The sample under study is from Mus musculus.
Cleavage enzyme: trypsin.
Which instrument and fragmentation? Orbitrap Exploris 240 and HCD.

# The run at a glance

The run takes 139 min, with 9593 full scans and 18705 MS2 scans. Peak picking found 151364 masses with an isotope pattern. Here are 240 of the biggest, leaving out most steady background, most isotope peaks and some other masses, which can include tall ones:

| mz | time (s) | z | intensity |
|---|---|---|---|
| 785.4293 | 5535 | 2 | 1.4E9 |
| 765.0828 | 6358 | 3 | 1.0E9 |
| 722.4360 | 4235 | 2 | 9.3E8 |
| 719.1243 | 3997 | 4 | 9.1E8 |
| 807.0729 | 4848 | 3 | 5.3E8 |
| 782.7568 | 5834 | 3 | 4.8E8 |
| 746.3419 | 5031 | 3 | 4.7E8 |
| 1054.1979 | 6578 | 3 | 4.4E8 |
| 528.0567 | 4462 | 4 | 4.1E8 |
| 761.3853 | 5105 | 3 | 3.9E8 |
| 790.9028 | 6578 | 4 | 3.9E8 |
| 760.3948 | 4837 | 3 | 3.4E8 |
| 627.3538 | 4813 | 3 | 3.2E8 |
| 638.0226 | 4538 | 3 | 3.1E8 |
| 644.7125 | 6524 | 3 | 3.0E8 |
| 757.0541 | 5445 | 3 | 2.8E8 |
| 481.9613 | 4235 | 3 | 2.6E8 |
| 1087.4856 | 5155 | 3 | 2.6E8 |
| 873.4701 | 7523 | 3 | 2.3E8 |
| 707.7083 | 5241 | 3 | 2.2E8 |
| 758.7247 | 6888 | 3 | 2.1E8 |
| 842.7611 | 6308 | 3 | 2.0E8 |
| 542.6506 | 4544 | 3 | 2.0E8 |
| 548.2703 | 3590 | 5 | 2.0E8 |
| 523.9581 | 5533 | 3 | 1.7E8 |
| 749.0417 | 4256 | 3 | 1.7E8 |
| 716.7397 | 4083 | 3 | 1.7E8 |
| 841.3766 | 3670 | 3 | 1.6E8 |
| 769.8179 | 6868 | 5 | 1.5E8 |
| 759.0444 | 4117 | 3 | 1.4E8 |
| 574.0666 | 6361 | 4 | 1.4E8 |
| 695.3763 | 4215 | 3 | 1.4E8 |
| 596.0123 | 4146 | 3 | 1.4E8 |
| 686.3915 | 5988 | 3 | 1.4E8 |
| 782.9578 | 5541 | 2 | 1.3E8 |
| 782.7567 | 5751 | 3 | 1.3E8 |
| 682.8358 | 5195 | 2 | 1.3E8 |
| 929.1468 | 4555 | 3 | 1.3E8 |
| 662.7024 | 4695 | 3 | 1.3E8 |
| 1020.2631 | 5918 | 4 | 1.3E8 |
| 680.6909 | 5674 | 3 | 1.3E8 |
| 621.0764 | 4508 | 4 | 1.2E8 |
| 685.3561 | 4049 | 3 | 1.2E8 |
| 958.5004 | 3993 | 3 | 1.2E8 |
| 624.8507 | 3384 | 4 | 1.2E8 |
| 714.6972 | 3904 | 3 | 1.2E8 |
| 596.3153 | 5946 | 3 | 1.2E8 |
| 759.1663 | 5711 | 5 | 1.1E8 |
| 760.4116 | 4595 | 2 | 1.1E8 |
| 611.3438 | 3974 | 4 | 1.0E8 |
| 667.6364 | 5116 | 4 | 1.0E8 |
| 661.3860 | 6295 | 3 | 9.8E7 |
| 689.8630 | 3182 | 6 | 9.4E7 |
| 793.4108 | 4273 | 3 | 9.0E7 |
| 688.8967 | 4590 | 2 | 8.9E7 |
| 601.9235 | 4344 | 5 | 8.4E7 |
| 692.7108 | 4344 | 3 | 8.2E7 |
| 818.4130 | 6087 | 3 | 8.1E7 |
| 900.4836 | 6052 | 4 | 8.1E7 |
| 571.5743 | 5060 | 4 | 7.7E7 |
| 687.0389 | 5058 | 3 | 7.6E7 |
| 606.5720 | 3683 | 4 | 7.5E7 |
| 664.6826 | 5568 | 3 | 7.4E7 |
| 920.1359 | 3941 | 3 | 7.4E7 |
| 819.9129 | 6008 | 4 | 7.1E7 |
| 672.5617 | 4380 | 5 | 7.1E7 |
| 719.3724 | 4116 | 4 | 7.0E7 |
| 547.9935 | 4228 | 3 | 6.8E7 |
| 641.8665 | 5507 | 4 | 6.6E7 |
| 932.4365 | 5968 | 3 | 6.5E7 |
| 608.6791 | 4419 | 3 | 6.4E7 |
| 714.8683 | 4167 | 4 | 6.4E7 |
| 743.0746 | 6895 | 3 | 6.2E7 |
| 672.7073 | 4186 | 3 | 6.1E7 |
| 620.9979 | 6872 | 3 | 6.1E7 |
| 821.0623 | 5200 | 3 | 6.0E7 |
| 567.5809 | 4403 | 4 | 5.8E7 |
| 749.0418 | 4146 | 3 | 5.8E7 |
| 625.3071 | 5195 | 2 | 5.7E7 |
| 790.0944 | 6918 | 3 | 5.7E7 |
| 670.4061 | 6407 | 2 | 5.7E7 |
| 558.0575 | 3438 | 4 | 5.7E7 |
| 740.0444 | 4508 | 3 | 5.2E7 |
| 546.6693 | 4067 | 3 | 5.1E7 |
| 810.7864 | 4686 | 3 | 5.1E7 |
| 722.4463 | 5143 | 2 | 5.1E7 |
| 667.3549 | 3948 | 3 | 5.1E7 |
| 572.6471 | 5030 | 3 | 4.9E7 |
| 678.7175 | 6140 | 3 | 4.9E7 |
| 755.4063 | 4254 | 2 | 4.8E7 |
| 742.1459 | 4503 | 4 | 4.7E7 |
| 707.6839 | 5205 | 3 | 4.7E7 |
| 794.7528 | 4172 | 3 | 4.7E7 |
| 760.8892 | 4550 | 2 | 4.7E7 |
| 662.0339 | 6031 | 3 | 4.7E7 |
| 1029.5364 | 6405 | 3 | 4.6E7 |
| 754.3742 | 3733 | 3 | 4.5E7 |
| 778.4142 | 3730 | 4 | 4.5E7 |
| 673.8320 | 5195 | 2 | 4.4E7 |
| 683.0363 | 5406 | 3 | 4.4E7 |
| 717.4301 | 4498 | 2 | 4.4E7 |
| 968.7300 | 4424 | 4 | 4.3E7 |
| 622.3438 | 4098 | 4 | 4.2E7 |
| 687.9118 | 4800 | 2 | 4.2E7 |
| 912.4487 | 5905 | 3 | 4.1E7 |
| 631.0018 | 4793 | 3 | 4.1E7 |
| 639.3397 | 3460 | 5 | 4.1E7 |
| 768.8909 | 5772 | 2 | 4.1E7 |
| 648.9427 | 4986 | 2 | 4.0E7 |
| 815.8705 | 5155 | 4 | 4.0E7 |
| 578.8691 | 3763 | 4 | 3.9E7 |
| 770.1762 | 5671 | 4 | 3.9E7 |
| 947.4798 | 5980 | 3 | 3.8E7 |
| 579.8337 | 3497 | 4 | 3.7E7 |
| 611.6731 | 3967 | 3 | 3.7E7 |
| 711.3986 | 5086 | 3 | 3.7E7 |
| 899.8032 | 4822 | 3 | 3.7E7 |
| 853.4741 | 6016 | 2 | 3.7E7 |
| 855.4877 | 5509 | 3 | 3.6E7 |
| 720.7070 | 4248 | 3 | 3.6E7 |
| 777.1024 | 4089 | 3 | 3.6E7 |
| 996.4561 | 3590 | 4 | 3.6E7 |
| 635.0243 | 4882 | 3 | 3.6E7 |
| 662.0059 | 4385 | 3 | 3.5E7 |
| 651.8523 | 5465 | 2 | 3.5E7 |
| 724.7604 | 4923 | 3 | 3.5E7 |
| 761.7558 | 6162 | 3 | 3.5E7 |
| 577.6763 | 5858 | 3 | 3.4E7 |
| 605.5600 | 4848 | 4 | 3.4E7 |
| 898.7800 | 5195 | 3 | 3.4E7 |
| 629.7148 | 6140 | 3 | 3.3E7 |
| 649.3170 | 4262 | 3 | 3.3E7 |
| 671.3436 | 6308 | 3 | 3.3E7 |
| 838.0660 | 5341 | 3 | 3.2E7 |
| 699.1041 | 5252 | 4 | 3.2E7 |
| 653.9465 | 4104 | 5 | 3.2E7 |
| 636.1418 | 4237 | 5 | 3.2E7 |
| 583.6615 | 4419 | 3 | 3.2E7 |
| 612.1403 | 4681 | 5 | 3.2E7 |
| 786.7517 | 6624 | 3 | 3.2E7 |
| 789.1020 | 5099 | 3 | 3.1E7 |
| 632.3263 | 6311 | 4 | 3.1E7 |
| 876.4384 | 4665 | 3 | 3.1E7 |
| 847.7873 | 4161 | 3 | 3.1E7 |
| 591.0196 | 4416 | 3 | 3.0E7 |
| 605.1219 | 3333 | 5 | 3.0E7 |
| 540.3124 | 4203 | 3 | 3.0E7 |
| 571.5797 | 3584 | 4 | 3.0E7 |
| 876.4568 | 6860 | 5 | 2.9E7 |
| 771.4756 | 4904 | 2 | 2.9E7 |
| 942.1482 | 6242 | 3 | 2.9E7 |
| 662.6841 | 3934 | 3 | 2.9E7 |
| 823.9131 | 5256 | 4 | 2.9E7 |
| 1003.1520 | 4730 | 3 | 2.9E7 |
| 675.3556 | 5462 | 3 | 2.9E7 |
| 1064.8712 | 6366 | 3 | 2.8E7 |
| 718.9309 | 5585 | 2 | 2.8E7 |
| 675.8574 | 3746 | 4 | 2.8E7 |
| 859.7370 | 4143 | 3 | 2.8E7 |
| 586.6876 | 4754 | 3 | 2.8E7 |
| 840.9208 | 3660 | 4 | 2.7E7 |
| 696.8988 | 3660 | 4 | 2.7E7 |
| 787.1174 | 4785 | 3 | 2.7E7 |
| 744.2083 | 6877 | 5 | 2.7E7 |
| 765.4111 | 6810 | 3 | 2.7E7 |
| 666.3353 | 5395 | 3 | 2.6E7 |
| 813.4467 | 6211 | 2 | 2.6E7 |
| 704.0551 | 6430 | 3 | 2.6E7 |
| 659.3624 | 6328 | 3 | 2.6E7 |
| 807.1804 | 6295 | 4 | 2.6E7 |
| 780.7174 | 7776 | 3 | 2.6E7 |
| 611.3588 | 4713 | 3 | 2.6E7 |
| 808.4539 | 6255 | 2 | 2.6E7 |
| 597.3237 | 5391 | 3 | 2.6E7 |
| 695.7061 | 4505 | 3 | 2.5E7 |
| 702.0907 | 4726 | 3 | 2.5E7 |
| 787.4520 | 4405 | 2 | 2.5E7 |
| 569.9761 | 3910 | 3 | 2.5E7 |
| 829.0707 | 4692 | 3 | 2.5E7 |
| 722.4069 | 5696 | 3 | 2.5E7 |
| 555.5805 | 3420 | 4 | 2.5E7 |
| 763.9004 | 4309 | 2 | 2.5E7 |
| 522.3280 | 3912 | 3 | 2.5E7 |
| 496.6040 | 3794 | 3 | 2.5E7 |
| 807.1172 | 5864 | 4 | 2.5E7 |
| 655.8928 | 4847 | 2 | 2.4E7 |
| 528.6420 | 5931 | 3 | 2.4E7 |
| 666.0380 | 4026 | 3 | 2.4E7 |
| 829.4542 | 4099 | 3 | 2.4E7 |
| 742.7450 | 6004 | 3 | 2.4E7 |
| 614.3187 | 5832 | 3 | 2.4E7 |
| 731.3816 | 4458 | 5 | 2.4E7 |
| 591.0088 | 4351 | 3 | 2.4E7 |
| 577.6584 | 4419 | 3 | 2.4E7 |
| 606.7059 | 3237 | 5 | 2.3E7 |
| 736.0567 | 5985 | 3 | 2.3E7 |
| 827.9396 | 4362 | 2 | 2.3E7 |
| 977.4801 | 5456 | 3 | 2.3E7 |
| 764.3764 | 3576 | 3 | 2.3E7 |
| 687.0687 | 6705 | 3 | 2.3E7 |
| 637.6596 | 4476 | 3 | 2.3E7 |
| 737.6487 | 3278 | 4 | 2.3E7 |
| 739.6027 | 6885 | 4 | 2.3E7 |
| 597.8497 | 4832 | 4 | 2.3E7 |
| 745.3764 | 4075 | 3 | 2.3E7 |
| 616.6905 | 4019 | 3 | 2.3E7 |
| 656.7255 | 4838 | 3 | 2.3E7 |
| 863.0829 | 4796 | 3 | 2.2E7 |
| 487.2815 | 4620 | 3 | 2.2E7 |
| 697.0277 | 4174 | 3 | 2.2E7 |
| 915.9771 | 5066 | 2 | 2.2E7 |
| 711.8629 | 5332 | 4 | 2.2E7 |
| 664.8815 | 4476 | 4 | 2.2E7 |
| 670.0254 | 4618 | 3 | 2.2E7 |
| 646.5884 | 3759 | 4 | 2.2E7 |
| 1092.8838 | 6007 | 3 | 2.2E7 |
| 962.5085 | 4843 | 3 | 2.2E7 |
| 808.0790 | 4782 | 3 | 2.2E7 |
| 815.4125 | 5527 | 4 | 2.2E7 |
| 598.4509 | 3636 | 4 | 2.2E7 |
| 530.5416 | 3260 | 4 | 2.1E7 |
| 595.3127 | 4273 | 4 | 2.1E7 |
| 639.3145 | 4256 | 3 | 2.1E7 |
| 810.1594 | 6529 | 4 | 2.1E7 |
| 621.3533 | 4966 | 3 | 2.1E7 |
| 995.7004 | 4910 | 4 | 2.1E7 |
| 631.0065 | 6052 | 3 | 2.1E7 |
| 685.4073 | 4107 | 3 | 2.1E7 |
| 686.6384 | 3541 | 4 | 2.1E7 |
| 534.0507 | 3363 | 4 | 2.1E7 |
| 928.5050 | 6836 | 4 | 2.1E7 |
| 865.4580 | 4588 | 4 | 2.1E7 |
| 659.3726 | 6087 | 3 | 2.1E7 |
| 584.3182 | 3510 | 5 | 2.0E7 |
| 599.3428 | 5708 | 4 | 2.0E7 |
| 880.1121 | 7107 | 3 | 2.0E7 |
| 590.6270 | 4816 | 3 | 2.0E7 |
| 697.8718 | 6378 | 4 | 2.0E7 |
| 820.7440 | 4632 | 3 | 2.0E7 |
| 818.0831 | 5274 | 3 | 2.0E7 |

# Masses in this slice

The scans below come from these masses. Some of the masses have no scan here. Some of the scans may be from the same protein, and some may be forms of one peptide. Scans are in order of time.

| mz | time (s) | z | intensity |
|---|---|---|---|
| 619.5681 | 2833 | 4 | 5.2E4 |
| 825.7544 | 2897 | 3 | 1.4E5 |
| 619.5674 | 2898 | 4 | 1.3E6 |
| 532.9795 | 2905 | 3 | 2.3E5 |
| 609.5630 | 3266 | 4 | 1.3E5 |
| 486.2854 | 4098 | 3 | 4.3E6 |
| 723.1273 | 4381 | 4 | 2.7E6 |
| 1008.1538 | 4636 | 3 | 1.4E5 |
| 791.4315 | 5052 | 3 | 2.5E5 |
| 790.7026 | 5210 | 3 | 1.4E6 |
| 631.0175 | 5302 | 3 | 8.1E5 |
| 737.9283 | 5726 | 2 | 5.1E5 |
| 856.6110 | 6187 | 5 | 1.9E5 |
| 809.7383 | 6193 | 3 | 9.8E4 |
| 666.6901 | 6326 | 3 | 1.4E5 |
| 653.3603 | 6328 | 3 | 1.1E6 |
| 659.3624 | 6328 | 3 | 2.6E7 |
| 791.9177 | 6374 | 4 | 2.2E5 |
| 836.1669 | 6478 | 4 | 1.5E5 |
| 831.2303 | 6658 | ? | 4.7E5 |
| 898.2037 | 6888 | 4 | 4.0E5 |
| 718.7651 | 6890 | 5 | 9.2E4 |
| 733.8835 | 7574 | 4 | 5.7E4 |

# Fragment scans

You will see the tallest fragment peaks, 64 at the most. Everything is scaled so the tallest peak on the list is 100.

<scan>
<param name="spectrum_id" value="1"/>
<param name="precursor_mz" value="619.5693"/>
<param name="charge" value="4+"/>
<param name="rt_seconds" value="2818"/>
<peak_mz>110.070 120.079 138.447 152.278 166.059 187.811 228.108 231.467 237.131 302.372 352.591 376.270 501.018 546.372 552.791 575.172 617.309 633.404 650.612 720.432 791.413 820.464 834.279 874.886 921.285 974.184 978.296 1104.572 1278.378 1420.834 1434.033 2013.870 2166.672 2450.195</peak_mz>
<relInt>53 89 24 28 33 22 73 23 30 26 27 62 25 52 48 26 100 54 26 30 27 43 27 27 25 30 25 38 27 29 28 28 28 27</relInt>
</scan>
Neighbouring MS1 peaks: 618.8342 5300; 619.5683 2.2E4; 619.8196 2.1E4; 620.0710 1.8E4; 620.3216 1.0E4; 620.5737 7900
Peak identities: 376.27 is y1 +K[+229.1629], 546.37 is y3 +GL, 633.40 is y4 +S, 720.43 is y5 +S, 237.13 is b2 +VH, 1104.57 is b10, 552.79 is b10^2, 617.31 is b11^2 +E, 110.07 is immonium H, 120.08 is immonium F
Best match: VHGLRNVQAEEM[+15.9949]VEFSSGLK[+229.1629]
Certainty: very likely
Source protein: ATP synthase F(1) complex subunit alpha, mitochondrial (Atp5f1a, Q03265)

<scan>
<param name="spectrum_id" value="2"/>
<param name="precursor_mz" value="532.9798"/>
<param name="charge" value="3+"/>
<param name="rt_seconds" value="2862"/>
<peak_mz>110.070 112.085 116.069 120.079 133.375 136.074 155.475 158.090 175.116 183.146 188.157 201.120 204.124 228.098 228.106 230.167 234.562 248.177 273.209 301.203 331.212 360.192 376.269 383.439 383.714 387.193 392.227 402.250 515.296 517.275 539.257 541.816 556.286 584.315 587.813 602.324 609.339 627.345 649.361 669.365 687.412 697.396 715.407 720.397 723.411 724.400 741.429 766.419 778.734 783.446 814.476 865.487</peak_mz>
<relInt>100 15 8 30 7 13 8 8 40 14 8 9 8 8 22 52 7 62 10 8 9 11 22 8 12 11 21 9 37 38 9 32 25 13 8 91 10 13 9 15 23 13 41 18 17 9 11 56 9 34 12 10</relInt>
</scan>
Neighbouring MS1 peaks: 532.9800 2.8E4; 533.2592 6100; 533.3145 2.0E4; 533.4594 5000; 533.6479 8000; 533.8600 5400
Peak identities: 175.12 is y1 +R, 360.19 is y3 +GQ, 783.45 is y7, 392.23 is y7^2, 541.82 is y10^2 +SLV, 301.20 is b1 +[+229.1629]-A, 515.30 is b3 +VD, 602.32 is b4 +S, 715.41 is b5 +L, 814.48 is b6 +V, 158.09 is y1-17, 556.29 is y5-17, 669.37 is y6-17, 766.42 is y7-17, 383.71 is y7-17^2, 865.49 is y8-17, 584.32 is b4-18, 697.40 is b5-18, 273.21 is a1, 687.41 is a5, 201.12 is int SL, 609.34 is int PIGRGQ, 112.09 is immonium R-17, 230.17 is intact tag
Best match: [+229.1629]-AVDSLVPIGRGQR
Certainty: near certain
Source protein: ATP synthase F(1) complex subunit alpha, mitochondrial (Atp5f1a, Q03265)

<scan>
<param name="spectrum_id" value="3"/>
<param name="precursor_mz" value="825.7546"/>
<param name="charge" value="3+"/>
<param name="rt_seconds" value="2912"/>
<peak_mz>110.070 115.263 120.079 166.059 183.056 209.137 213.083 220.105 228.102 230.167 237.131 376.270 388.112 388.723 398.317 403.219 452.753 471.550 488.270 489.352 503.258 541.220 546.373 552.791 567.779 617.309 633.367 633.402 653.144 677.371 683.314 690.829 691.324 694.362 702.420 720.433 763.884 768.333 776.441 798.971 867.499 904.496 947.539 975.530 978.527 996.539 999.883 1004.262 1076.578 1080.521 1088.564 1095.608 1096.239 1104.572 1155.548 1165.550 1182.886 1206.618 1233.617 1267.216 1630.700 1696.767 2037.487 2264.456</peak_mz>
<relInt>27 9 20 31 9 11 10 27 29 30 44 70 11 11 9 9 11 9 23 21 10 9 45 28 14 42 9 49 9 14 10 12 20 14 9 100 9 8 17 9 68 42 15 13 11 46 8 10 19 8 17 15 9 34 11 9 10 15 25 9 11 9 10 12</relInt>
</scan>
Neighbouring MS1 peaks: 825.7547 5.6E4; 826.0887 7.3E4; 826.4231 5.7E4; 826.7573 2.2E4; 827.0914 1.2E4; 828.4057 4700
Same neutral mass as scan 1, in a different charge state, but 2 min later. Recurring here: that scan's b2, b10, b10^2, b11^2, y1, y3, y4 and y5.
Peak identities: 376.27 is y1 +K[+229.1629], 489.35 is y2 +L, 546.37 is y3 +G, 633.40 is y4 +S, 720.43 is y5 +S, 867.50 is y6 +F, 996.54 is y7 +E, 1095.61 is y8 +V, 237.13 is b2 +VH, 677.37 is b6, 776.44 is b7 +V, 388.72 is b7^2, 904.50 is b8 +Q, 452.75 is b8^2, 975.53 is b9 +A, 488.27 is b9^2, 1104.57 is b10 +E, 552.79 is b10^2, 1233.62 is b11 +E, 617.31 is b11^2, 690.83 is b12^2 +M[+15.9949], 702.42 is y5-18, 978.53 is y7-18, 209.14 is a2, 947.54 is a9, 1076.58 is a10, 110.07 is immonium H, 120.08 is immonium F, 230.17 is intact tag
Best match: VHGLRNVQAEEM[+15.9949]VEFSSGLK[+229.1629]
Certainty: near certain
Source protein: ATP synthase F(1) complex subunit alpha, mitochondrial (Atp5f1a, Q03265)

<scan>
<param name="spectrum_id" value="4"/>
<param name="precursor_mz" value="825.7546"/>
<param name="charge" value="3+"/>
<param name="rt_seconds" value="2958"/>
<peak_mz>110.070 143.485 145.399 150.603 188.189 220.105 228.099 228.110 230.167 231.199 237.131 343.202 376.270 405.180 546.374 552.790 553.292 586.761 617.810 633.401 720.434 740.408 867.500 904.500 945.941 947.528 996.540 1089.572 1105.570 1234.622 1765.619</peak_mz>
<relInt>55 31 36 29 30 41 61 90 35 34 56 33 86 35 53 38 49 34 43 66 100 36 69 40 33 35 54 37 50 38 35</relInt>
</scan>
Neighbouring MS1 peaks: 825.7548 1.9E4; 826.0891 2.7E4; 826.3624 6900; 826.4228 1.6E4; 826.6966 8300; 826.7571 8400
The same precursor as scan 3. Recurring here: that scan's b8, b10^2, y1, y3, y4, y5, y6 and y7.
Peak identities: 376.27 is y1 +K[+229.1629], 546.37 is y3 +GL, 633.40 is y4 +S, 720.43 is y5 +S, 867.50 is y6 +F, 996.54 is y7 +E, 237.13 is b2 +VH, 904.50 is b8, 552.79 is b10^2 +AE, 110.07 is immonium H, 230.17 is intact tag, 553.29 is b10^2 iso1
Best match: VHGLRNVQAEEM[+15.9949]VEFSSGLK[+229.1629]
Certainty: very likely
Source protein: ATP synthase F(1) complex subunit alpha, mitochondrial (Atp5f1a, Q03265)

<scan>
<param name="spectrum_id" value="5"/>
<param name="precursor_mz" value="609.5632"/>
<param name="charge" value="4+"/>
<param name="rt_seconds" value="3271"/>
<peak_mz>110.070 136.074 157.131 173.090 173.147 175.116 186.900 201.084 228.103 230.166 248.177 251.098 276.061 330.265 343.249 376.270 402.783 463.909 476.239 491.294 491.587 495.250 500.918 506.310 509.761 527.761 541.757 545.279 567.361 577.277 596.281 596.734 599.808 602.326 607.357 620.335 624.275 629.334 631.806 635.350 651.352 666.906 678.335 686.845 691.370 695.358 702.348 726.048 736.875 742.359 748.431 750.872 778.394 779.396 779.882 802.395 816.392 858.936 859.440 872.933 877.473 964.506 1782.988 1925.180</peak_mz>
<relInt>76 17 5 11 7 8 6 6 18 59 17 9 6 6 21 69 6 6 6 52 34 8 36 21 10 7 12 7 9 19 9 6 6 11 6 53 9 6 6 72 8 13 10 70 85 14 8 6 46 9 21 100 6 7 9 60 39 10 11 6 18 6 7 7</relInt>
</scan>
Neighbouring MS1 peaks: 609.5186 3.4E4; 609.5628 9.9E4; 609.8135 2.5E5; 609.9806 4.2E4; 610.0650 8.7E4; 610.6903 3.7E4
Peak identities: 376.27 is y1 +K[+229.1629], 491.29 is y2 +D, 620.34 is y3 +E, 691.37 is y4 +A, 779.88 is y11^2, 343.25 is b1 +[+229.1629]-L, 506.31 is b2 +Y, 635.35 is b3 +E, 748.43 is b4 +L, 877.47 is b5 +E, 964.51 is b6 +S, 629.33 is b8^2 +HR, 686.85 is b9^2 +D, 750.87 is b10^2 +Q, 500.92 is b10^3, 816.39 is b11^2 +M, 872.93 is b12^2 +I, 602.33 is y3-18, 678.34 is b9-17^2, 742.36 is b10-17^2, 607.36 is a3, 173.09 is int AE-28, 201.08 is int AE, 110.07 is immonium H, 136.07 is immonium Y, 230.17 is intact tag
Best match: [+229.1629]-LYELESHRDQMIAEDK[+229.1629]
Certainty: near certain
Source protein: Intraflagellar transport protein 74 homolog (Ift74, Q8BKE9)

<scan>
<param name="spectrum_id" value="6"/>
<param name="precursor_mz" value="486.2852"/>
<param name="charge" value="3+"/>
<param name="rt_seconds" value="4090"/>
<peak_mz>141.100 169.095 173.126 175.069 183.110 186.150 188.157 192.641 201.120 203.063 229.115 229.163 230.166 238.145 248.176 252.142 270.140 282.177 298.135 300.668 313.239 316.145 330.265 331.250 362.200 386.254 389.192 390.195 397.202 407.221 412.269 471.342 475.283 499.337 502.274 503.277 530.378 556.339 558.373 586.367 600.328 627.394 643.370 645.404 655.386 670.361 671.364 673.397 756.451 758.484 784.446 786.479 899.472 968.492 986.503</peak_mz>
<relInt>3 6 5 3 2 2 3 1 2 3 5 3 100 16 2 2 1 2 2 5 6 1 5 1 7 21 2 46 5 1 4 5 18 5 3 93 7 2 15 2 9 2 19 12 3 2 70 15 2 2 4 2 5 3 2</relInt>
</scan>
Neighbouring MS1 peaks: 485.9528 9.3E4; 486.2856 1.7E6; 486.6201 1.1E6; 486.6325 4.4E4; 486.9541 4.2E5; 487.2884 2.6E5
Peak identities: 390.20 is b1 +[+229.1629]-C[+57.0215], 503.28 is b2 +L, 600.33 is b3 +P, 362.20 is a1, 475.28 is a2
Best match: [+229.1629]-C[+57.0215]LPPDLVGK[+229.1629]
Certainty: likely
Source protein: Ankrd35 protein (Ankrd35, A6H648), if the peptide is right

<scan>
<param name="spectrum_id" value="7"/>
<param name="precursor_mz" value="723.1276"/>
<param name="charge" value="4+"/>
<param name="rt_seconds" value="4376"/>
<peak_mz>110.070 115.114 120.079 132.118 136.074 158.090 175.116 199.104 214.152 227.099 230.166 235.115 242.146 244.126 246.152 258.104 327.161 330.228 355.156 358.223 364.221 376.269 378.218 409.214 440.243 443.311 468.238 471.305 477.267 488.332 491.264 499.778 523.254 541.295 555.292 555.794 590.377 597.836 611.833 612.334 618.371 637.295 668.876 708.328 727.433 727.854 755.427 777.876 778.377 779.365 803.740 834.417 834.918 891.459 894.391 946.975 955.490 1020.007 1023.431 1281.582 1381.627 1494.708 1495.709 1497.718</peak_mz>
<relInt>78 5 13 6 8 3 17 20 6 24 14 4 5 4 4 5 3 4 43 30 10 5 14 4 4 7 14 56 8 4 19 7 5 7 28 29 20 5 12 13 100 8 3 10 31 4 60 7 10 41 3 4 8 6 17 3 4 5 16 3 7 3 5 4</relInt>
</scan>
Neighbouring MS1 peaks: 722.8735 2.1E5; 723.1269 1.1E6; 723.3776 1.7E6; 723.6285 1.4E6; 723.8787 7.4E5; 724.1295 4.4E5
Peak identities: 175.12 is y1 +R, 491.26 is y9^2, 555.29 is y10^2 +Q, 158.09 is y1-17, 110.07 is immonium H, 230.17 is intact tag, 555.79 is y10^2 iso1
Best match: [+229.1629]-VEAEVHTIQEQISSQGSRLQAGHR
Certainty: toss-up
Source protein: EMILIN-3 (Emilin3, P59900), if the peptide is right

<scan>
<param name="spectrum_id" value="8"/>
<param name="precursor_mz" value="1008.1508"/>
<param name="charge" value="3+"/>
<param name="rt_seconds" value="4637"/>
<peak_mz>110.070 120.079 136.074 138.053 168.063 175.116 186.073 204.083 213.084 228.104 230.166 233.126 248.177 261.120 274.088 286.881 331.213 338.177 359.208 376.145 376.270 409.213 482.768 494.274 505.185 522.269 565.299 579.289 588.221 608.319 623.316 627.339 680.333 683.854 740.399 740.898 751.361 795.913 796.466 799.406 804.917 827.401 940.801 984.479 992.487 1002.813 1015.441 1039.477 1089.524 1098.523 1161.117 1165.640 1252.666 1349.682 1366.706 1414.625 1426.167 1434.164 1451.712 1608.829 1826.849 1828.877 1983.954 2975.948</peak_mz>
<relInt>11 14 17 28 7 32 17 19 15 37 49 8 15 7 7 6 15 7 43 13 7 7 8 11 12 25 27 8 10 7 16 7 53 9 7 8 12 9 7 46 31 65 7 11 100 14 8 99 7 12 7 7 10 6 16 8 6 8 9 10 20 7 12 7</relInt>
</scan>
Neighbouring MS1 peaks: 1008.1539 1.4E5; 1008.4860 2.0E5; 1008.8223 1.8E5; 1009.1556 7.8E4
Peak identities: 175.12 is y1 +R, 338.18 is y2 +Y, 409.21 is y3 +A, 565.30 is y5 +GV, 751.36 is y7 +GE, 1165.64 is y9 +GK[+229.1629], 1252.67 is y10 +S, 1366.71 is y11 +N, 683.85 is y11^2, 740.40 is y12^2 +L, 1608.83 is y13 +E, 804.92 is y13^2, 1983.95 is y16 +PYD, 992.49 is y16^2, 1098.52 is y18^2 +PD, 359.21 is b1 +[+229.1629]-E, 522.27 is b2 +Y, 623.32 is b3 +T, 680.33 is b4 +G, 827.40 is b5 +F, 1039.48 is b7 +PD, 1414.63 is b10 +PYD, 1349.68 is y11-17, 795.91 is y13-18^2, 1089.52 is y18-18^2, 331.21 is a1, 494.27 is a2, 799.41 is a5, 213.08 is int PD, 233.13 is int PY-28, 261.12 is int PY, 376.15 is int DPY, 505.19 is int PYDE, 588.22 is int PDPYD, 120.08 is immonium F, 136.07 is immonium Y, 230.17 is intact tag, 740.90 is y12^2 iso1
Best match: [+229.1629]-EYTGFPDPYDELNSGK[+229.1629]GEGVAYR
Certainty: near certain
Source protein: Myoferlin (Myof, Q69ZN7)

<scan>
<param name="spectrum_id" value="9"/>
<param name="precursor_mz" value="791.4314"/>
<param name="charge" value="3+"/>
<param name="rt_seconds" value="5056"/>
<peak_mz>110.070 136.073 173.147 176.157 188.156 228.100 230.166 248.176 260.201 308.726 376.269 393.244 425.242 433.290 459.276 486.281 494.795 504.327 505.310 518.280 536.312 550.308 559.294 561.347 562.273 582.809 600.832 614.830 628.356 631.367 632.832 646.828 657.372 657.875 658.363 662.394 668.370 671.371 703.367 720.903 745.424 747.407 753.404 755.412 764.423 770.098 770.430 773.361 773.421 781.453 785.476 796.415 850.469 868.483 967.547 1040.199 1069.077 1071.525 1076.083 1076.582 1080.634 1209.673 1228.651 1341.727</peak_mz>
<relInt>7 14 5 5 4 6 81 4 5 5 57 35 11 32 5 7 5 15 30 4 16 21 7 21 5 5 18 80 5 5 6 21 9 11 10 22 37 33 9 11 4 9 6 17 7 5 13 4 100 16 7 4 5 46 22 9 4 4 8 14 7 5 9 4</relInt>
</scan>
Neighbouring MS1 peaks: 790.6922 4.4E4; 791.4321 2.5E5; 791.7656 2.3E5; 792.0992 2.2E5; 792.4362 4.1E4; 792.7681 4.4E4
Peak identities: 376.27 is y1 +K[+229.1629], 505.31 is y2 +E, 668.37 is y3 +Y, 781.45 is y4 +L, 868.48 is y5 +S, 967.55 is y6 +V, 1080.63 is y7 +I, 1209.67 is y8 +E, 425.24 is b3^2 +[+229.1629]-M[+15.9949]K[+229.1629]D, 518.28 is b4^2 +W, 646.83 is b6^2 +QE, 703.37 is b7^2 +I, 796.42 is b9^2 +VS, 764.42 is y4-17, 850.47 is y5-18, 753.40 is y10-18^2, 785.48 is b3-64, 1228.65 is b6-64, 1341.73 is b7-64, 770.10 is precursor-64^3, 136.07 is immonium Y, 230.17 is intact tag, 770.43 is precursor-64^3 iso1
Best match: [+229.1629]-M[+15.9949]K[+229.1629]DWQEIVSLYEK[+229.1629]
Certainty: near certain
Source protein: CDK5 regulatory subunit-associated protein 3 (Cdk5rap3, Q99LM2)

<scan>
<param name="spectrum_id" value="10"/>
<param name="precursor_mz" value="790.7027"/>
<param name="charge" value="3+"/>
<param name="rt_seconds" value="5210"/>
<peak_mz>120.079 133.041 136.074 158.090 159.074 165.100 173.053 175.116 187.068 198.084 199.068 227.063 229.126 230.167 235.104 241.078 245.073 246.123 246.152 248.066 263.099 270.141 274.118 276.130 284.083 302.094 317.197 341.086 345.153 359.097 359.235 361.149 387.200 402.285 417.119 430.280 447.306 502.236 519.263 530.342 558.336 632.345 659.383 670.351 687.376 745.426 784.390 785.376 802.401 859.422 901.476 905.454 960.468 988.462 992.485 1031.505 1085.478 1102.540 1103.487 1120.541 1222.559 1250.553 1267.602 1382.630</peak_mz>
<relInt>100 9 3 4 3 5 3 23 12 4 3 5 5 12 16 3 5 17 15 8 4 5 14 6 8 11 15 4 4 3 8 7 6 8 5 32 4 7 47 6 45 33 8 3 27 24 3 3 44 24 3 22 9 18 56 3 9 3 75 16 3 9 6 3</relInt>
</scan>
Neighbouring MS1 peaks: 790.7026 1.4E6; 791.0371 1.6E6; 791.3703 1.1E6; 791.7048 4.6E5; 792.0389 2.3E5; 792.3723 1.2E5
Peak identities: 175.12 is y1 +R, 246.15 is y2 +A, 359.24 is y3 +I, 519.26 is y4 +C[+57.0215], 632.35 is y5 +I, 745.43 is y6 +L, 905.45 is y7 +C[+57.0215], 992.49 is y8 +S, 1120.54 is y9 +Q, 1267.60 is y10 +F, 1382.63 is y11 +D, 317.20 is b1 +[+229.1629]-S, 430.28 is b2 +I, 558.34 is b3 +Q, 687.38 is b4 +E, 802.40 is b5 +D, 859.42 is b6 +G, 988.46 is b7 +E, 1103.49 is b8 +D, 1250.55 is b9 +F, 158.09 is y1-17, 229.13 is y2-17, 502.24 is y4-17, 1102.54 is y9-18, 670.35 is b4-17, 784.39 is b5-18, 785.38 is b5-17, 1085.48 is b8-18, 402.29 is a2, 530.34 is a3, 659.38 is a4, 960.47 is a7, 1222.56 is a9, 159.07 is int GE-28, 173.05 is int DG, 187.07 is int GE, 227.06 is int ED-18, 235.10 is int DF-28, 245.07 is int ED, 246.12 is int C[+57.0215]L-28, 248.07 is int SC[+57.0215], 263.10 is int DF, 274.12 is int C[+57.0215]L, 276.13 is int FQ, 284.08 is int EDG-18, 302.09 is int EDG, 345.15 is int C[+57.0215]IA, 361.15 is int SC[+57.0215]L, 387.20 is int C[+57.0215]LI, 417.12 is int DGED, 120.08 is immonium F, 133.04 is immonium C(cam), 230.17 is intact tag
Best match: [+229.1629]-SIQEDGEDFQSC[+57.0215]LIC[+57.0215]IAR
Certainty: near certain
Source protein: Nuclear receptor coactivator 1 (Ncoa1, P70365)

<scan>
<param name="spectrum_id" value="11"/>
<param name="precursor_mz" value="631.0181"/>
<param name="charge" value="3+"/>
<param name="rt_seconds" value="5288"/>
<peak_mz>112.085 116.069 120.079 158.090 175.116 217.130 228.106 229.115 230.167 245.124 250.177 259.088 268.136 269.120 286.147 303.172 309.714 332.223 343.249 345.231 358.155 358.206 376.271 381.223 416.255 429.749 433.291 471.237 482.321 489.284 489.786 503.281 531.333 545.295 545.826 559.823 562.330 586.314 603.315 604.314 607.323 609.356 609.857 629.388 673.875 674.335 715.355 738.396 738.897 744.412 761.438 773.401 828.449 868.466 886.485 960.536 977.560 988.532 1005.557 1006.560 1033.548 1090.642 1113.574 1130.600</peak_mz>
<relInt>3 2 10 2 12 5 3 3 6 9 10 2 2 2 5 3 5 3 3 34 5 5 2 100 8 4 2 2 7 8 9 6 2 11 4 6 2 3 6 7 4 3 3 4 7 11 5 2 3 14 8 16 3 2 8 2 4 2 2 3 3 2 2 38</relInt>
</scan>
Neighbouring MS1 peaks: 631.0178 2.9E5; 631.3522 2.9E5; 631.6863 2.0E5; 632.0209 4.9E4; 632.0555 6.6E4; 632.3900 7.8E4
Peak identities: 175.12 is y1 +R, 303.17 is y2 +Q, 416.26 is y3 +I, 545.30 is y4 +E, 674.34 is y5 +E, 773.40 is y6 +V, 886.49 is y7 +I, 1033.55 is y8 +F, 1130.60 is y9 +P, 343.25 is b1 +[+229.1629]-I, 250.18 is b2^2 +R, 761.44 is b4 +FD, 381.22 is b4^2, 429.75 is b5^2 +P, 1005.56 is b6 +F, 503.28 is b6^2, 559.82 is b7^2 +I, 609.36 is b8^2 +V, 673.88 is b9^2 +E, 738.40 is b10^2 +E, 158.09 is y1-17, 286.15 is y2-17, 1113.57 is y9-17, 482.32 is b2-17, 629.39 is b3-17, 744.41 is b4-17, 988.53 is b6-17, 977.56 is a6, 217.13 is int PF-28, 229.12 is int VE, 245.12 is int PF, 259.09 is int EE, 358.16 is int VEE, 358.21 is int PFI, 471.24 is int IVEE, 586.31 is int PFIVE, 715.36 is int PFIVEE, 112.09 is immonium R-17, 120.08 is immonium F, 230.17 is intact tag, 609.86 is b8^2 iso1, 738.90 is b10^2 iso1, 1006.56 is b6 iso1
Best match: [+229.1629]-IRFDPFIVEEIQR
Certainty: near certain
Source protein: Sorting nexin-14 (Snx14, Q8BHY8)

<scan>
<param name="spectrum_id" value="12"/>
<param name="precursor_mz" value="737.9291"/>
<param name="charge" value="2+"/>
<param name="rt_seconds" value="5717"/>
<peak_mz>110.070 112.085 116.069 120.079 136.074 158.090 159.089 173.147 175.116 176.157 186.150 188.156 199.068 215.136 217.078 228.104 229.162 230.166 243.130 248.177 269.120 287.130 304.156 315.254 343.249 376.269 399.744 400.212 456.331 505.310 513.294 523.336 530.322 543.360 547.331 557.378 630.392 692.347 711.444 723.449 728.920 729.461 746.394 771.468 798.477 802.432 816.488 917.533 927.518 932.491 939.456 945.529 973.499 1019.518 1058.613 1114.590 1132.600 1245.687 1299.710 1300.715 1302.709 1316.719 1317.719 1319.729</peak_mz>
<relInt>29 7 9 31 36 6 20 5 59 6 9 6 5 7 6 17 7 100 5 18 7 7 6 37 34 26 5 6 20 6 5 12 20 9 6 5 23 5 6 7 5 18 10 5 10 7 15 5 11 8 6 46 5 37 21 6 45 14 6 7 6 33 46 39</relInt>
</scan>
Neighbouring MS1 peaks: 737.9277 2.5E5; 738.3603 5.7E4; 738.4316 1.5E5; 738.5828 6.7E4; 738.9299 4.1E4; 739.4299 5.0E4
Peak identities: 175.12 is y1 +R, 304.16 is y2 +E, 530.32 is y4 +LL, 746.39 is y6 +SE, 932.49 is y8 +SV, 1019.52 is y9 +S, 1132.60 is y10 +I, 343.25 is b1 +[+229.1629]-I, 456.33 is b2 +I, 543.36 is b3 +S, 630.39 is b4 +S, 729.46 is b5 +V, 816.49 is b6 +S, 945.53 is b7 +E, 1058.61 is b8 +L, 158.09 is y1-17, 287.13 is y2-17, 400.21 is y3-17, 513.29 is y4-17, 1114.59 is y10-18, 711.44 is b5-18, 798.48 is b6-18, 927.52 is b7-18, 315.25 is a1, 917.53 is a7, 728.92 is precursor-18^2, 199.07 is int SE-18, 215.14 is int EL-28, 217.08 is int SE, 243.13 is int EL, 112.09 is immonium R-17, 230.17 is intact tag
Best match: [+229.1629]-IISSVSELLER
Certainty: near certain
Source protein: Midasin (Mdn1, A2ANY6)

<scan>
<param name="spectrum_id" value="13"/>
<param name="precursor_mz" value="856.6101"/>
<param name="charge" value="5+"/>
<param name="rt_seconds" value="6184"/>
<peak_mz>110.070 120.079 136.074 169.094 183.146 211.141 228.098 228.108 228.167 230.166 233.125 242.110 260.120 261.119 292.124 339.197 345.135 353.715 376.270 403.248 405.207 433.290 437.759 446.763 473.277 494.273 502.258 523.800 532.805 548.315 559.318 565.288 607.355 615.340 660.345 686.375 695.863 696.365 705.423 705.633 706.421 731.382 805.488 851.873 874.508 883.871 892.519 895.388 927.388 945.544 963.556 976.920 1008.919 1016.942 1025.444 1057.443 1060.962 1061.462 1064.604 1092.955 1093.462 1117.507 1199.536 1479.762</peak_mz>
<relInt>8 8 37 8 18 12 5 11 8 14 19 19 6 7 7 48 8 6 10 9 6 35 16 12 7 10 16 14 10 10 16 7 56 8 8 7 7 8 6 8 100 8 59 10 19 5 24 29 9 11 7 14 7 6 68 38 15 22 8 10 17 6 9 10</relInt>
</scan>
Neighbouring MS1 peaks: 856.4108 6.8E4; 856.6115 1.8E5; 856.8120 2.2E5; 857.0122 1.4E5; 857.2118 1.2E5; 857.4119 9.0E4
Peak identities: 376.27 is y1 +K[+229.1629], 433.29 is y2 +G, 548.32 is y3 +N[+0.9840], 565.29 is y7^2, 883.87 is y13^2, 927.39 is y14^2 +S, 1008.92 is y15^2 +Y, 1057.44 is y16^2 +P, 1092.96 is y17^2 +A, 494.27 is b2 +[+229.1629]-YT, 607.36 is b3 +I, 706.42 is b4 +V, 805.49 is b5 +V, 892.52 is b6 +S, 963.56 is b7 +A, 1064.60 is b8 +T, 1479.76 is b13, 851.87 is y13-64^2, 895.39 is y14-64^2, 976.92 is y15-64^2, 1025.44 is y16-64^2, 1060.96 is y17-64^2, 874.51 is b6-18, 945.54 is b7-18, 169.09 is int AP, 183.15 is int PL-28, 211.14 is int PL, 233.13 is int PY-28, 242.11 is int SAT-18, 260.12 is int SAT, 261.12 is int PY, 292.12 is int QY, 339.20 is int PLQ, 345.14 is int ASDA, 405.21 is int LQY, 502.26 is int PLQY, 615.34 is int PLQYL, 686.38 is int PLQYLA, 120.08 is immonium F, 136.07 is immonium Y, 230.17 is intact tag, 1061.46 is y17-64^2 iso1, 1093.46 is y17^2 iso1
Best match: [+229.1629]-YTIVVSATASDAAPLQYLAPYSGC[+57.0215]SM[+15.9949]GEYFRDN[+0.9840]GK[+229.1629] with an M+1 precursor
Certainty: very likely
Source protein: ATP synthase F(1) complex subunit alpha, mitochondrial (Atp5f1a, Q03265)

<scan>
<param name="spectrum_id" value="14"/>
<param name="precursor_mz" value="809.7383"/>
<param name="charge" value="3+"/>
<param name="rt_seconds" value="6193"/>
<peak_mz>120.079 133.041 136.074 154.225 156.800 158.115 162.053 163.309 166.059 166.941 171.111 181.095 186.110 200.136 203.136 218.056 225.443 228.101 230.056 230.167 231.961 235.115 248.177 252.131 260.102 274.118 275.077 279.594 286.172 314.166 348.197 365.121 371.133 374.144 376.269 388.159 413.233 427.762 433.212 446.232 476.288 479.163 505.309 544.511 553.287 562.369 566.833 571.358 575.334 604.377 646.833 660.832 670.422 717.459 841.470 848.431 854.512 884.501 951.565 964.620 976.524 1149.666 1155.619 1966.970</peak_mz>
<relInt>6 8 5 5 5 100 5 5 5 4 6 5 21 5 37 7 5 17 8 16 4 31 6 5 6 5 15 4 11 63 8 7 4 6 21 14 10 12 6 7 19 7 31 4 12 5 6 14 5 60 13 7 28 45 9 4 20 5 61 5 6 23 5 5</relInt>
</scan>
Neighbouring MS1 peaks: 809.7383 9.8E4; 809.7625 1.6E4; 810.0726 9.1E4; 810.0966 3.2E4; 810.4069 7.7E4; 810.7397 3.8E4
Peak identities: none
Best match: unknown

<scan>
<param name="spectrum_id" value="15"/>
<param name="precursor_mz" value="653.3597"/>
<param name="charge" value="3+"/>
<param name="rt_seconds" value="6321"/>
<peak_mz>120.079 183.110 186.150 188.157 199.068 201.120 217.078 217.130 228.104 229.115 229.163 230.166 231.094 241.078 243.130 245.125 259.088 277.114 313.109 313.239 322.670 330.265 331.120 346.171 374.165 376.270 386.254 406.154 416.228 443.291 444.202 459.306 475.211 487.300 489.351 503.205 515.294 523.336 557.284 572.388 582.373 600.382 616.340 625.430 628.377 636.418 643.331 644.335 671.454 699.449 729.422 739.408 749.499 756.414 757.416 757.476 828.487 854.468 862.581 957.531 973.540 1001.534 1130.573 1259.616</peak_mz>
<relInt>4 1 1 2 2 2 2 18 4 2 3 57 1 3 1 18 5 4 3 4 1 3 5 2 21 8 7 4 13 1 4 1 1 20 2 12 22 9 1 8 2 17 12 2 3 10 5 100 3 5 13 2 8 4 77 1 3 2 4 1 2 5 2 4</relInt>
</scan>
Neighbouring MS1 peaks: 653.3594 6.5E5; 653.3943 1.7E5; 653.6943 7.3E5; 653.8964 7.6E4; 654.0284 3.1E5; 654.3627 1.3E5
Peak identities: 376.27 is y1 +K[+229.1629], 487.30 is y2 +E[-18.0106], 600.38 is y3 +L, 699.45 is y4 +V, 828.49 is y5 +E, 957.53 is y6 +E, 416.23 is b2 +[+229.1629]-AD, 515.29 is b3 +V, 644.34 is b4 +E, 757.42 is b5 +I, 854.47 is b6 +P, 1001.53 is b7 +F, 1130.57 is b8 +E, 1259.62 is b9 +E, 582.37 is y3-18, 739.41 is b5-18, 616.34 is a4, 729.42 is a5, 973.54 is a7, 201.12 is int VE-28, 217.13 is int PF-28, 229.12 is int VE, 231.09 is int EE-28, 241.08 is int EE-18, 243.13 is int EI, 245.13 is int PF, 259.09 is int EE, 277.11 is int FE, 374.17 is int PFE, 406.15 is int FEE, 503.21 is int PFEE, 120.08 is immonium F, 230.17 is intact tag
Best match: [+229.1629]-ADVEIPFEEVLE[-18.0106]K[+229.1629]
Certainty: very likely
Source protein: Wolframin (Wfs1, P56695)

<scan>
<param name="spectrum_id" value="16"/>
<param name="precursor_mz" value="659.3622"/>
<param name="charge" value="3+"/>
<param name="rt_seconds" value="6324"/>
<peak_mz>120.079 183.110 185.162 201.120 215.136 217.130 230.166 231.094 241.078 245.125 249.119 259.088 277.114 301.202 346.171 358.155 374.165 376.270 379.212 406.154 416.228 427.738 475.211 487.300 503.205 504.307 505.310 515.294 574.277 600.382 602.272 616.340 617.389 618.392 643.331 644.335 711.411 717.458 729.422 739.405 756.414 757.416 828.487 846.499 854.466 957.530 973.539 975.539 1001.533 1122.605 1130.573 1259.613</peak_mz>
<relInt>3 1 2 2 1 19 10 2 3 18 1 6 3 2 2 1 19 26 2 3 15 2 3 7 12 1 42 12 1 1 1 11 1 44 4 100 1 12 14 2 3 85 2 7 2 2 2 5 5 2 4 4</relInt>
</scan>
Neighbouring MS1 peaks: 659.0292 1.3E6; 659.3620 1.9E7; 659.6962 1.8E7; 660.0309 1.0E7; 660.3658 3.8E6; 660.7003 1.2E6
Compared with scan 15, the neutral mass is about 18.01 Da heavier. Recurring here: that scan's b3, b4, b5, b6, b7, b8, b9 and y1. Shifted by that mass: scan 15's y2 to 505.31, y3 to 618.39, y4 to 717.46, y5 to 846.50, y6 to 975.54.
Peak identities: 376.27 is y1 +K[+229.1629], 505.31 is y2 +E, 618.39 is y3 +L, 717.46 is y4 +V, 846.50 is y5 +E, 975.54 is y6 +E, 1122.61 is y7 +F, 301.20 is b1 +[+229.1629]-A, 416.23 is b2 +D, 515.29 is b3 +V, 644.34 is b4 +E, 757.42 is b5 +I, 854.47 is b6 +P, 1001.53 is b7 +F, 1130.57 is b8 +E, 1259.61 is b9 +E, 600.38 is y3-18, 828.49 is y5-18, 957.53 is y6-18, 739.41 is b5-18, 487.30 is a3, 616.34 is a4, 729.42 is a5, 973.54 is a7, 217.13 is int PF-28, 231.09 is int EE-28, 241.08 is int EE-18, 245.13 is int PF, 249.12 is int FE-28, 259.09 is int EE, 277.11 is int FE, 358.16 is int EEV, 374.17 is int PFE, 406.15 is int FEE, 503.21 is int PFEE, 602.27 is int PFEEV, 120.08 is immonium F, 230.17 is intact tag
Best match: [+229.1629]-ADVEIPFEEVLEK[+229.1629]
Certainty: near certain
Source protein: Wolframin (Wfs1, P56695)

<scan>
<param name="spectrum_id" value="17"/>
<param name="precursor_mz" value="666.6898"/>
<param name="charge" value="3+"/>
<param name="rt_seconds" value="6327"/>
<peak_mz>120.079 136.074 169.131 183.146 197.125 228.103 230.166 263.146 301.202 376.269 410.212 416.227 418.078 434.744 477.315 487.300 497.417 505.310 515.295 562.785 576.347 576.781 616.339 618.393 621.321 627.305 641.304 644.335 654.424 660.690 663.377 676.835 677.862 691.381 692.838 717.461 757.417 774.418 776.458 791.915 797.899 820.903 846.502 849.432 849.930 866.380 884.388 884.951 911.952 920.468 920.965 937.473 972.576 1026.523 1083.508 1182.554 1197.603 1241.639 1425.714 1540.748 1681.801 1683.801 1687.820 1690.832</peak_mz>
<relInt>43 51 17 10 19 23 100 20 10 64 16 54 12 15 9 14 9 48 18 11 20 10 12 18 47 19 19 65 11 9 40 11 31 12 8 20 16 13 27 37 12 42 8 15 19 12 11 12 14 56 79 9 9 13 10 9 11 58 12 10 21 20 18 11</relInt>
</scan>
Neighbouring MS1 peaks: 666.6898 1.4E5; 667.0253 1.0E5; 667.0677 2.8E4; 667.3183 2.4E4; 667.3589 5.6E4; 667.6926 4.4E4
Against scan 16, the neutral mass is about 21.98 Da heavier. Shared peaks include scan 16's b3, b4, b5, y1, y2, y3, y4 and y5.
Peak identities: 376.27 is y1 +K[+229.1629], 505.31 is y2 +E, 618.39 is y3 +L, 717.46 is y4 +V, 846.50 is y5 +E, 1241.64 is y8 +PFE[+21.9819], 621.32 is y8^2, 677.86 is y9^2 +I, 791.92 is y11^2 +VE, 849.43 is y12^2 +D, 301.20 is b1 +[+229.1629]-A, 416.23 is b2 +D, 515.30 is b3 +V, 644.34 is b4 +E, 757.42 is b5 +I, 487.30 is a3, 616.34 is a4, 660.69 is precursor-18^3, 120.08 is immonium F, 230.17 is intact tag, 849.93 is y12^2 iso1
Best match: [+229.1629]-ADVEIPFEEVLEK[+229.1629] plus a sodium ion in place of a proton (+21.982 Da), site not determined
Certainty: very likely
Source protein: Wolframin (Wfs1, P56695)

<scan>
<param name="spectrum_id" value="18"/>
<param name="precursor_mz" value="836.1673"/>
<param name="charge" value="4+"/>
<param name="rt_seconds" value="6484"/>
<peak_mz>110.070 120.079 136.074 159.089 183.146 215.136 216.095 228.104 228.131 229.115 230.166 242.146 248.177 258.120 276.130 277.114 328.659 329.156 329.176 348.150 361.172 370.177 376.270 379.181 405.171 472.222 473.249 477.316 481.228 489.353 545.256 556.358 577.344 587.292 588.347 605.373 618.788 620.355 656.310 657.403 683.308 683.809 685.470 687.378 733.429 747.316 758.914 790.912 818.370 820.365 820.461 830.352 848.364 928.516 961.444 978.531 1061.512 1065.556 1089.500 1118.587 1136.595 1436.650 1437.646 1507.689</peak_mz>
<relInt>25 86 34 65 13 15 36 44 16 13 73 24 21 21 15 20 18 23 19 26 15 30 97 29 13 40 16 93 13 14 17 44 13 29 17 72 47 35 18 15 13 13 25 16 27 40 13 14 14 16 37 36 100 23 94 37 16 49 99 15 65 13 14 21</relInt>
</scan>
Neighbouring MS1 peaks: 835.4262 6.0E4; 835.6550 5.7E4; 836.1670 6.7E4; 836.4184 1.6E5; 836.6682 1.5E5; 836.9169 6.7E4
Peak identities: 376.27 is y1 +K[+229.1629], 477.32 is y2 +T, 605.37 is y3 +Q, 733.43 is y4 +Q, 820.46 is y5 +S, 978.53 is y7 +GT, 1065.56 is y8 +S, 1136.60 is y9 +A, 473.25 is b2 +[+229.1629]-NE, 587.29 is b3 +N, 747.32 is b4 +C[+57.0215], 848.36 is b5 +T, 961.44 is b6 +L, 1089.50 is b7 +Q, 1436.65 is b10 +FEA, 1507.69 is b11 +A, 588.35 is y3-17, 1118.59 is y9-18, 830.35 is b5-18, 820.37 is a5, 1061.51 is a7, 215.14 is int TL, 216.10 is int TN, 228.13 is int NI, 242.15 is int LQ, 258.12 is int AW, 276.13 is int QF, 277.11 is int FE, 329.16 is int AAW, 329.18 is int LTN, 348.15 is int FEA, 405.17 is int QFE, 120.08 is immonium F, 159.09 is immonium W, 230.17 is intact tag, 1437.65 is b10 iso1
Best match: [+229.1629]-NENC[+57.0215]TLQFEAAWALTNIASGTSQQTK[+229.1629]
Certainty: near certain
Source protein: Importin subunit alpha-7 (Kpna6, O35345)

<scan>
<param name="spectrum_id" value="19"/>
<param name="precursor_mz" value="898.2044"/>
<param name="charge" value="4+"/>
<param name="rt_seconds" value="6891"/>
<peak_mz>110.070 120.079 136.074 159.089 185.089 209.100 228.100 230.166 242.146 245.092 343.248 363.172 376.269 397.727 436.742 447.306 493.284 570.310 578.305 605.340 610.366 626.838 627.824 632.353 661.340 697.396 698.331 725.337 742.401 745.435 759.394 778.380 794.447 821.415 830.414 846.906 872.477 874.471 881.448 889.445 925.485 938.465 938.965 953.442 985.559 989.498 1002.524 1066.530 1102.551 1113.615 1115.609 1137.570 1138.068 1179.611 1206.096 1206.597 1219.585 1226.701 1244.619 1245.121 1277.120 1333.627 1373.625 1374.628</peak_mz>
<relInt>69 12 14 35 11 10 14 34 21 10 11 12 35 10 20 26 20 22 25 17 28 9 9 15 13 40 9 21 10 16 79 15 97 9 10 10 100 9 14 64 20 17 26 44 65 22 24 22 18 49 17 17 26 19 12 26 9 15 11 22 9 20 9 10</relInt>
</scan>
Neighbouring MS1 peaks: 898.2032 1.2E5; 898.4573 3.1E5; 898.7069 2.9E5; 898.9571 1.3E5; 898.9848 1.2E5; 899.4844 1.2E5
Peak identities: 376.27 is y1 +K[+229.1629], 447.31 is y2 +A, 610.37 is y3 +Y, 697.40 is y4 +S, 794.45 is y5 +P, 397.73 is y5^2, 925.49 is y6 +M, 938.47 is y13^2, 1137.57 is y17^2, 1206.10 is y18^2 +H, 578.31 is b3 +[+229.1629]-AYN, 725.34 is b4 +M[+15.9949], 953.44 is b6 +LD, 1066.53 is b7 +I, 1179.61 is b8 +I, 661.34 is b4-64, 889.45 is b6-64, 1002.52 is b7-64, 1115.61 is b8-64, 185.09 is int PS, 209.10 is int HA, 110.07 is immonium H, 120.08 is immonium F, 136.07 is immonium Y, 230.17 is intact tag, 938.97 is y13^2 iso1, 1138.07 is y17^2 iso1, 1206.60 is y18^2 iso1
Best match: [+229.1629]-AYNM[+15.9949]LDIIHAVIDEREFFEIMPSYAK[+229.1629]
Certainty: near certain
Source protein: Propionyl-CoA carboxylase beta chain, mitochondrial (Pccb, Q99MN9)

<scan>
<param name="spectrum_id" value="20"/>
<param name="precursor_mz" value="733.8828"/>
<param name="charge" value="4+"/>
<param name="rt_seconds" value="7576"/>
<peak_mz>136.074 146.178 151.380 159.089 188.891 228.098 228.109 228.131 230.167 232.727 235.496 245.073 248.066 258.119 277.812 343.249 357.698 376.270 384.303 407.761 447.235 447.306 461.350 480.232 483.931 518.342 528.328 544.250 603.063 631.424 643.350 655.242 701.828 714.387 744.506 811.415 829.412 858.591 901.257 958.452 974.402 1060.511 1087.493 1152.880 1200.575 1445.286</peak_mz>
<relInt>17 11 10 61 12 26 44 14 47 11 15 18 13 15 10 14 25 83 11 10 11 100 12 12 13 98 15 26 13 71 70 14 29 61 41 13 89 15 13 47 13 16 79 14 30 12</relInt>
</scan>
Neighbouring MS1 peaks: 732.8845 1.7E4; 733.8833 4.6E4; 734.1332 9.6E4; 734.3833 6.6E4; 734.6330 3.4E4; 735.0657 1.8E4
Peak identities: 376.27 is y1 +K[+229.1629], 447.31 is y2 +A, 518.34 is y3 +A, 631.42 is y4 +L, 744.51 is y5 +I, 343.25 is b1 +[+229.1629]-L, 528.33 is b3 +AN, 643.35 is b4 +D, 714.39 is b5 +A, 829.41 is b6 +D, 958.45 is b7 +E, 1087.49 is b8 +E, 1200.58 is b9 +L, 228.13 is int LN, 245.07 is int DE, 248.07 is int SC[+57.0215], 258.12 is int AW, 159.09 is immonium W, 230.17 is intact tag
Best match: [+229.1629]-LANDADEELNSC[+57.0215]SAVAWLILAAK[+229.1629]
Certainty: near certain
Source protein: Wolframin (Wfs1, P56695)

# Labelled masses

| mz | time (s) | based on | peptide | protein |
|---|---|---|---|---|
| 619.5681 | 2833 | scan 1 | VHGLRNVQAEEM[+15.9949]VEFSSGLK[+229.1629] | Atp5f1a |
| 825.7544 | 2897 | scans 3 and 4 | VHGLRNVQAEEM[+15.9949]VEFSSGLK[+229.1629] | Atp5f1a |
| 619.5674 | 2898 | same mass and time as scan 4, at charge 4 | VHGLRNVQAEEM[+15.9949]VEFSSGLK[+229.1629] | Atp5f1a |
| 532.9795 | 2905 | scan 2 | [+229.1629]-AVDSLVPIGRGQR | Atp5f1a |
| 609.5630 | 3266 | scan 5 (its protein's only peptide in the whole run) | [+229.1629]-LYELESHRDQMIAEDK[+229.1629] | Ift74 (rests on one peptide) |
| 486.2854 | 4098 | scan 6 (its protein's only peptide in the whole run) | [+229.1629]-C[+57.0215]LPPDLVGK[+229.1629] (uncertain) | Ankrd35, if the peptide is right (rests on one peptide) |
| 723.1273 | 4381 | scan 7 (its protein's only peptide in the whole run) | [+229.1629]-VEAEVHTIQEQISSQGSRLQAGHR (uncertain) | Emilin3, if the peptide is right (rests on one peptide) |
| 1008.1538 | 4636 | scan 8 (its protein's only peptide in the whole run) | [+229.1629]-EYTGFPDPYDELNSGK[+229.1629]GEGVAYR | Myof (rests on one peptide) |
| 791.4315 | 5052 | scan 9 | [+229.1629]-M[+15.9949]K[+229.1629]DWQEIVSLYEK[+229.1629] | Cdk5rap3 |
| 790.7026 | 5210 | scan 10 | [+229.1629]-SIQEDGEDFQSC[+57.0215]LIC[+57.0215]IAR | Ncoa1 |
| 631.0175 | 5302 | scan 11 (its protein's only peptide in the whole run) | [+229.1629]-IRFDPFIVEEIQR | Snx14 (rests on one peptide) |
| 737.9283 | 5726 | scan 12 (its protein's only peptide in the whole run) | [+229.1629]-IISSVSELLER | Mdn1 (rests on one peptide) |
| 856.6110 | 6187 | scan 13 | [+229.1629]-YTIVVSATASDAAPLQYLAPYSGC[+57.0215]SM[+15.9949]GEYFRDN[+0.9840]GK[+229.1629] with an M+1 precursor | Atp5f1a |
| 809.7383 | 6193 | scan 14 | unassigned | - |
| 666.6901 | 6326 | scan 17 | [+229.1629]-ADVEIPFEEVLEK[+229.1629] with a sodium ion in place of a proton (+21.982 Da) (unlocalised) | Wfs1 |
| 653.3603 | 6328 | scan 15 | [+229.1629]-ADVEIPFEEVLE[-18.0106]K[+229.1629] | Wfs1 |
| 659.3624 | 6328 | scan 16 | [+229.1629]-ADVEIPFEEVLEK[+229.1629] | Wfs1 |
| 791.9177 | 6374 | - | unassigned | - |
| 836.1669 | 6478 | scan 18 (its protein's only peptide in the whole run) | [+229.1629]-NENC[+57.0215]TLQFEAAWALTNIASGTSQQTK[+229.1629] | Kpna6 (rests on one peptide) |
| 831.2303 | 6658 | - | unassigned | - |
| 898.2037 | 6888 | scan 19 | [+229.1629]-AYNM[+15.9949]LDIIHAVIDEREFFEIMPSYAK[+229.1629] | Pccb |
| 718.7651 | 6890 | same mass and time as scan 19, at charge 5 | [+229.1629]-AYNM[+15.9949]LDIIHAVIDEREFFEIMPSYAK[+229.1629] | Pccb |
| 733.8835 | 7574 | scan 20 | [+229.1629]-LANDADEELNSC[+57.0215]SAVAWLILAAK[+229.1629] | Wfs1 |

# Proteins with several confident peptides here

- Scans 1, 2, 3, 4 and 13: 3 peptides of ATP synthase F(1) complex subunit alpha, mitochondrial (Atp5f1a, Q03265). These scans cover residues 84-103, 195-207 and 271-305 of its 553 residues.
- Scans 15, 16, 17 and 20: 2 peptides of Wolframin (Wfs1, P56695). These scans cover residues 83-95 and 114-136 of its 890 residues.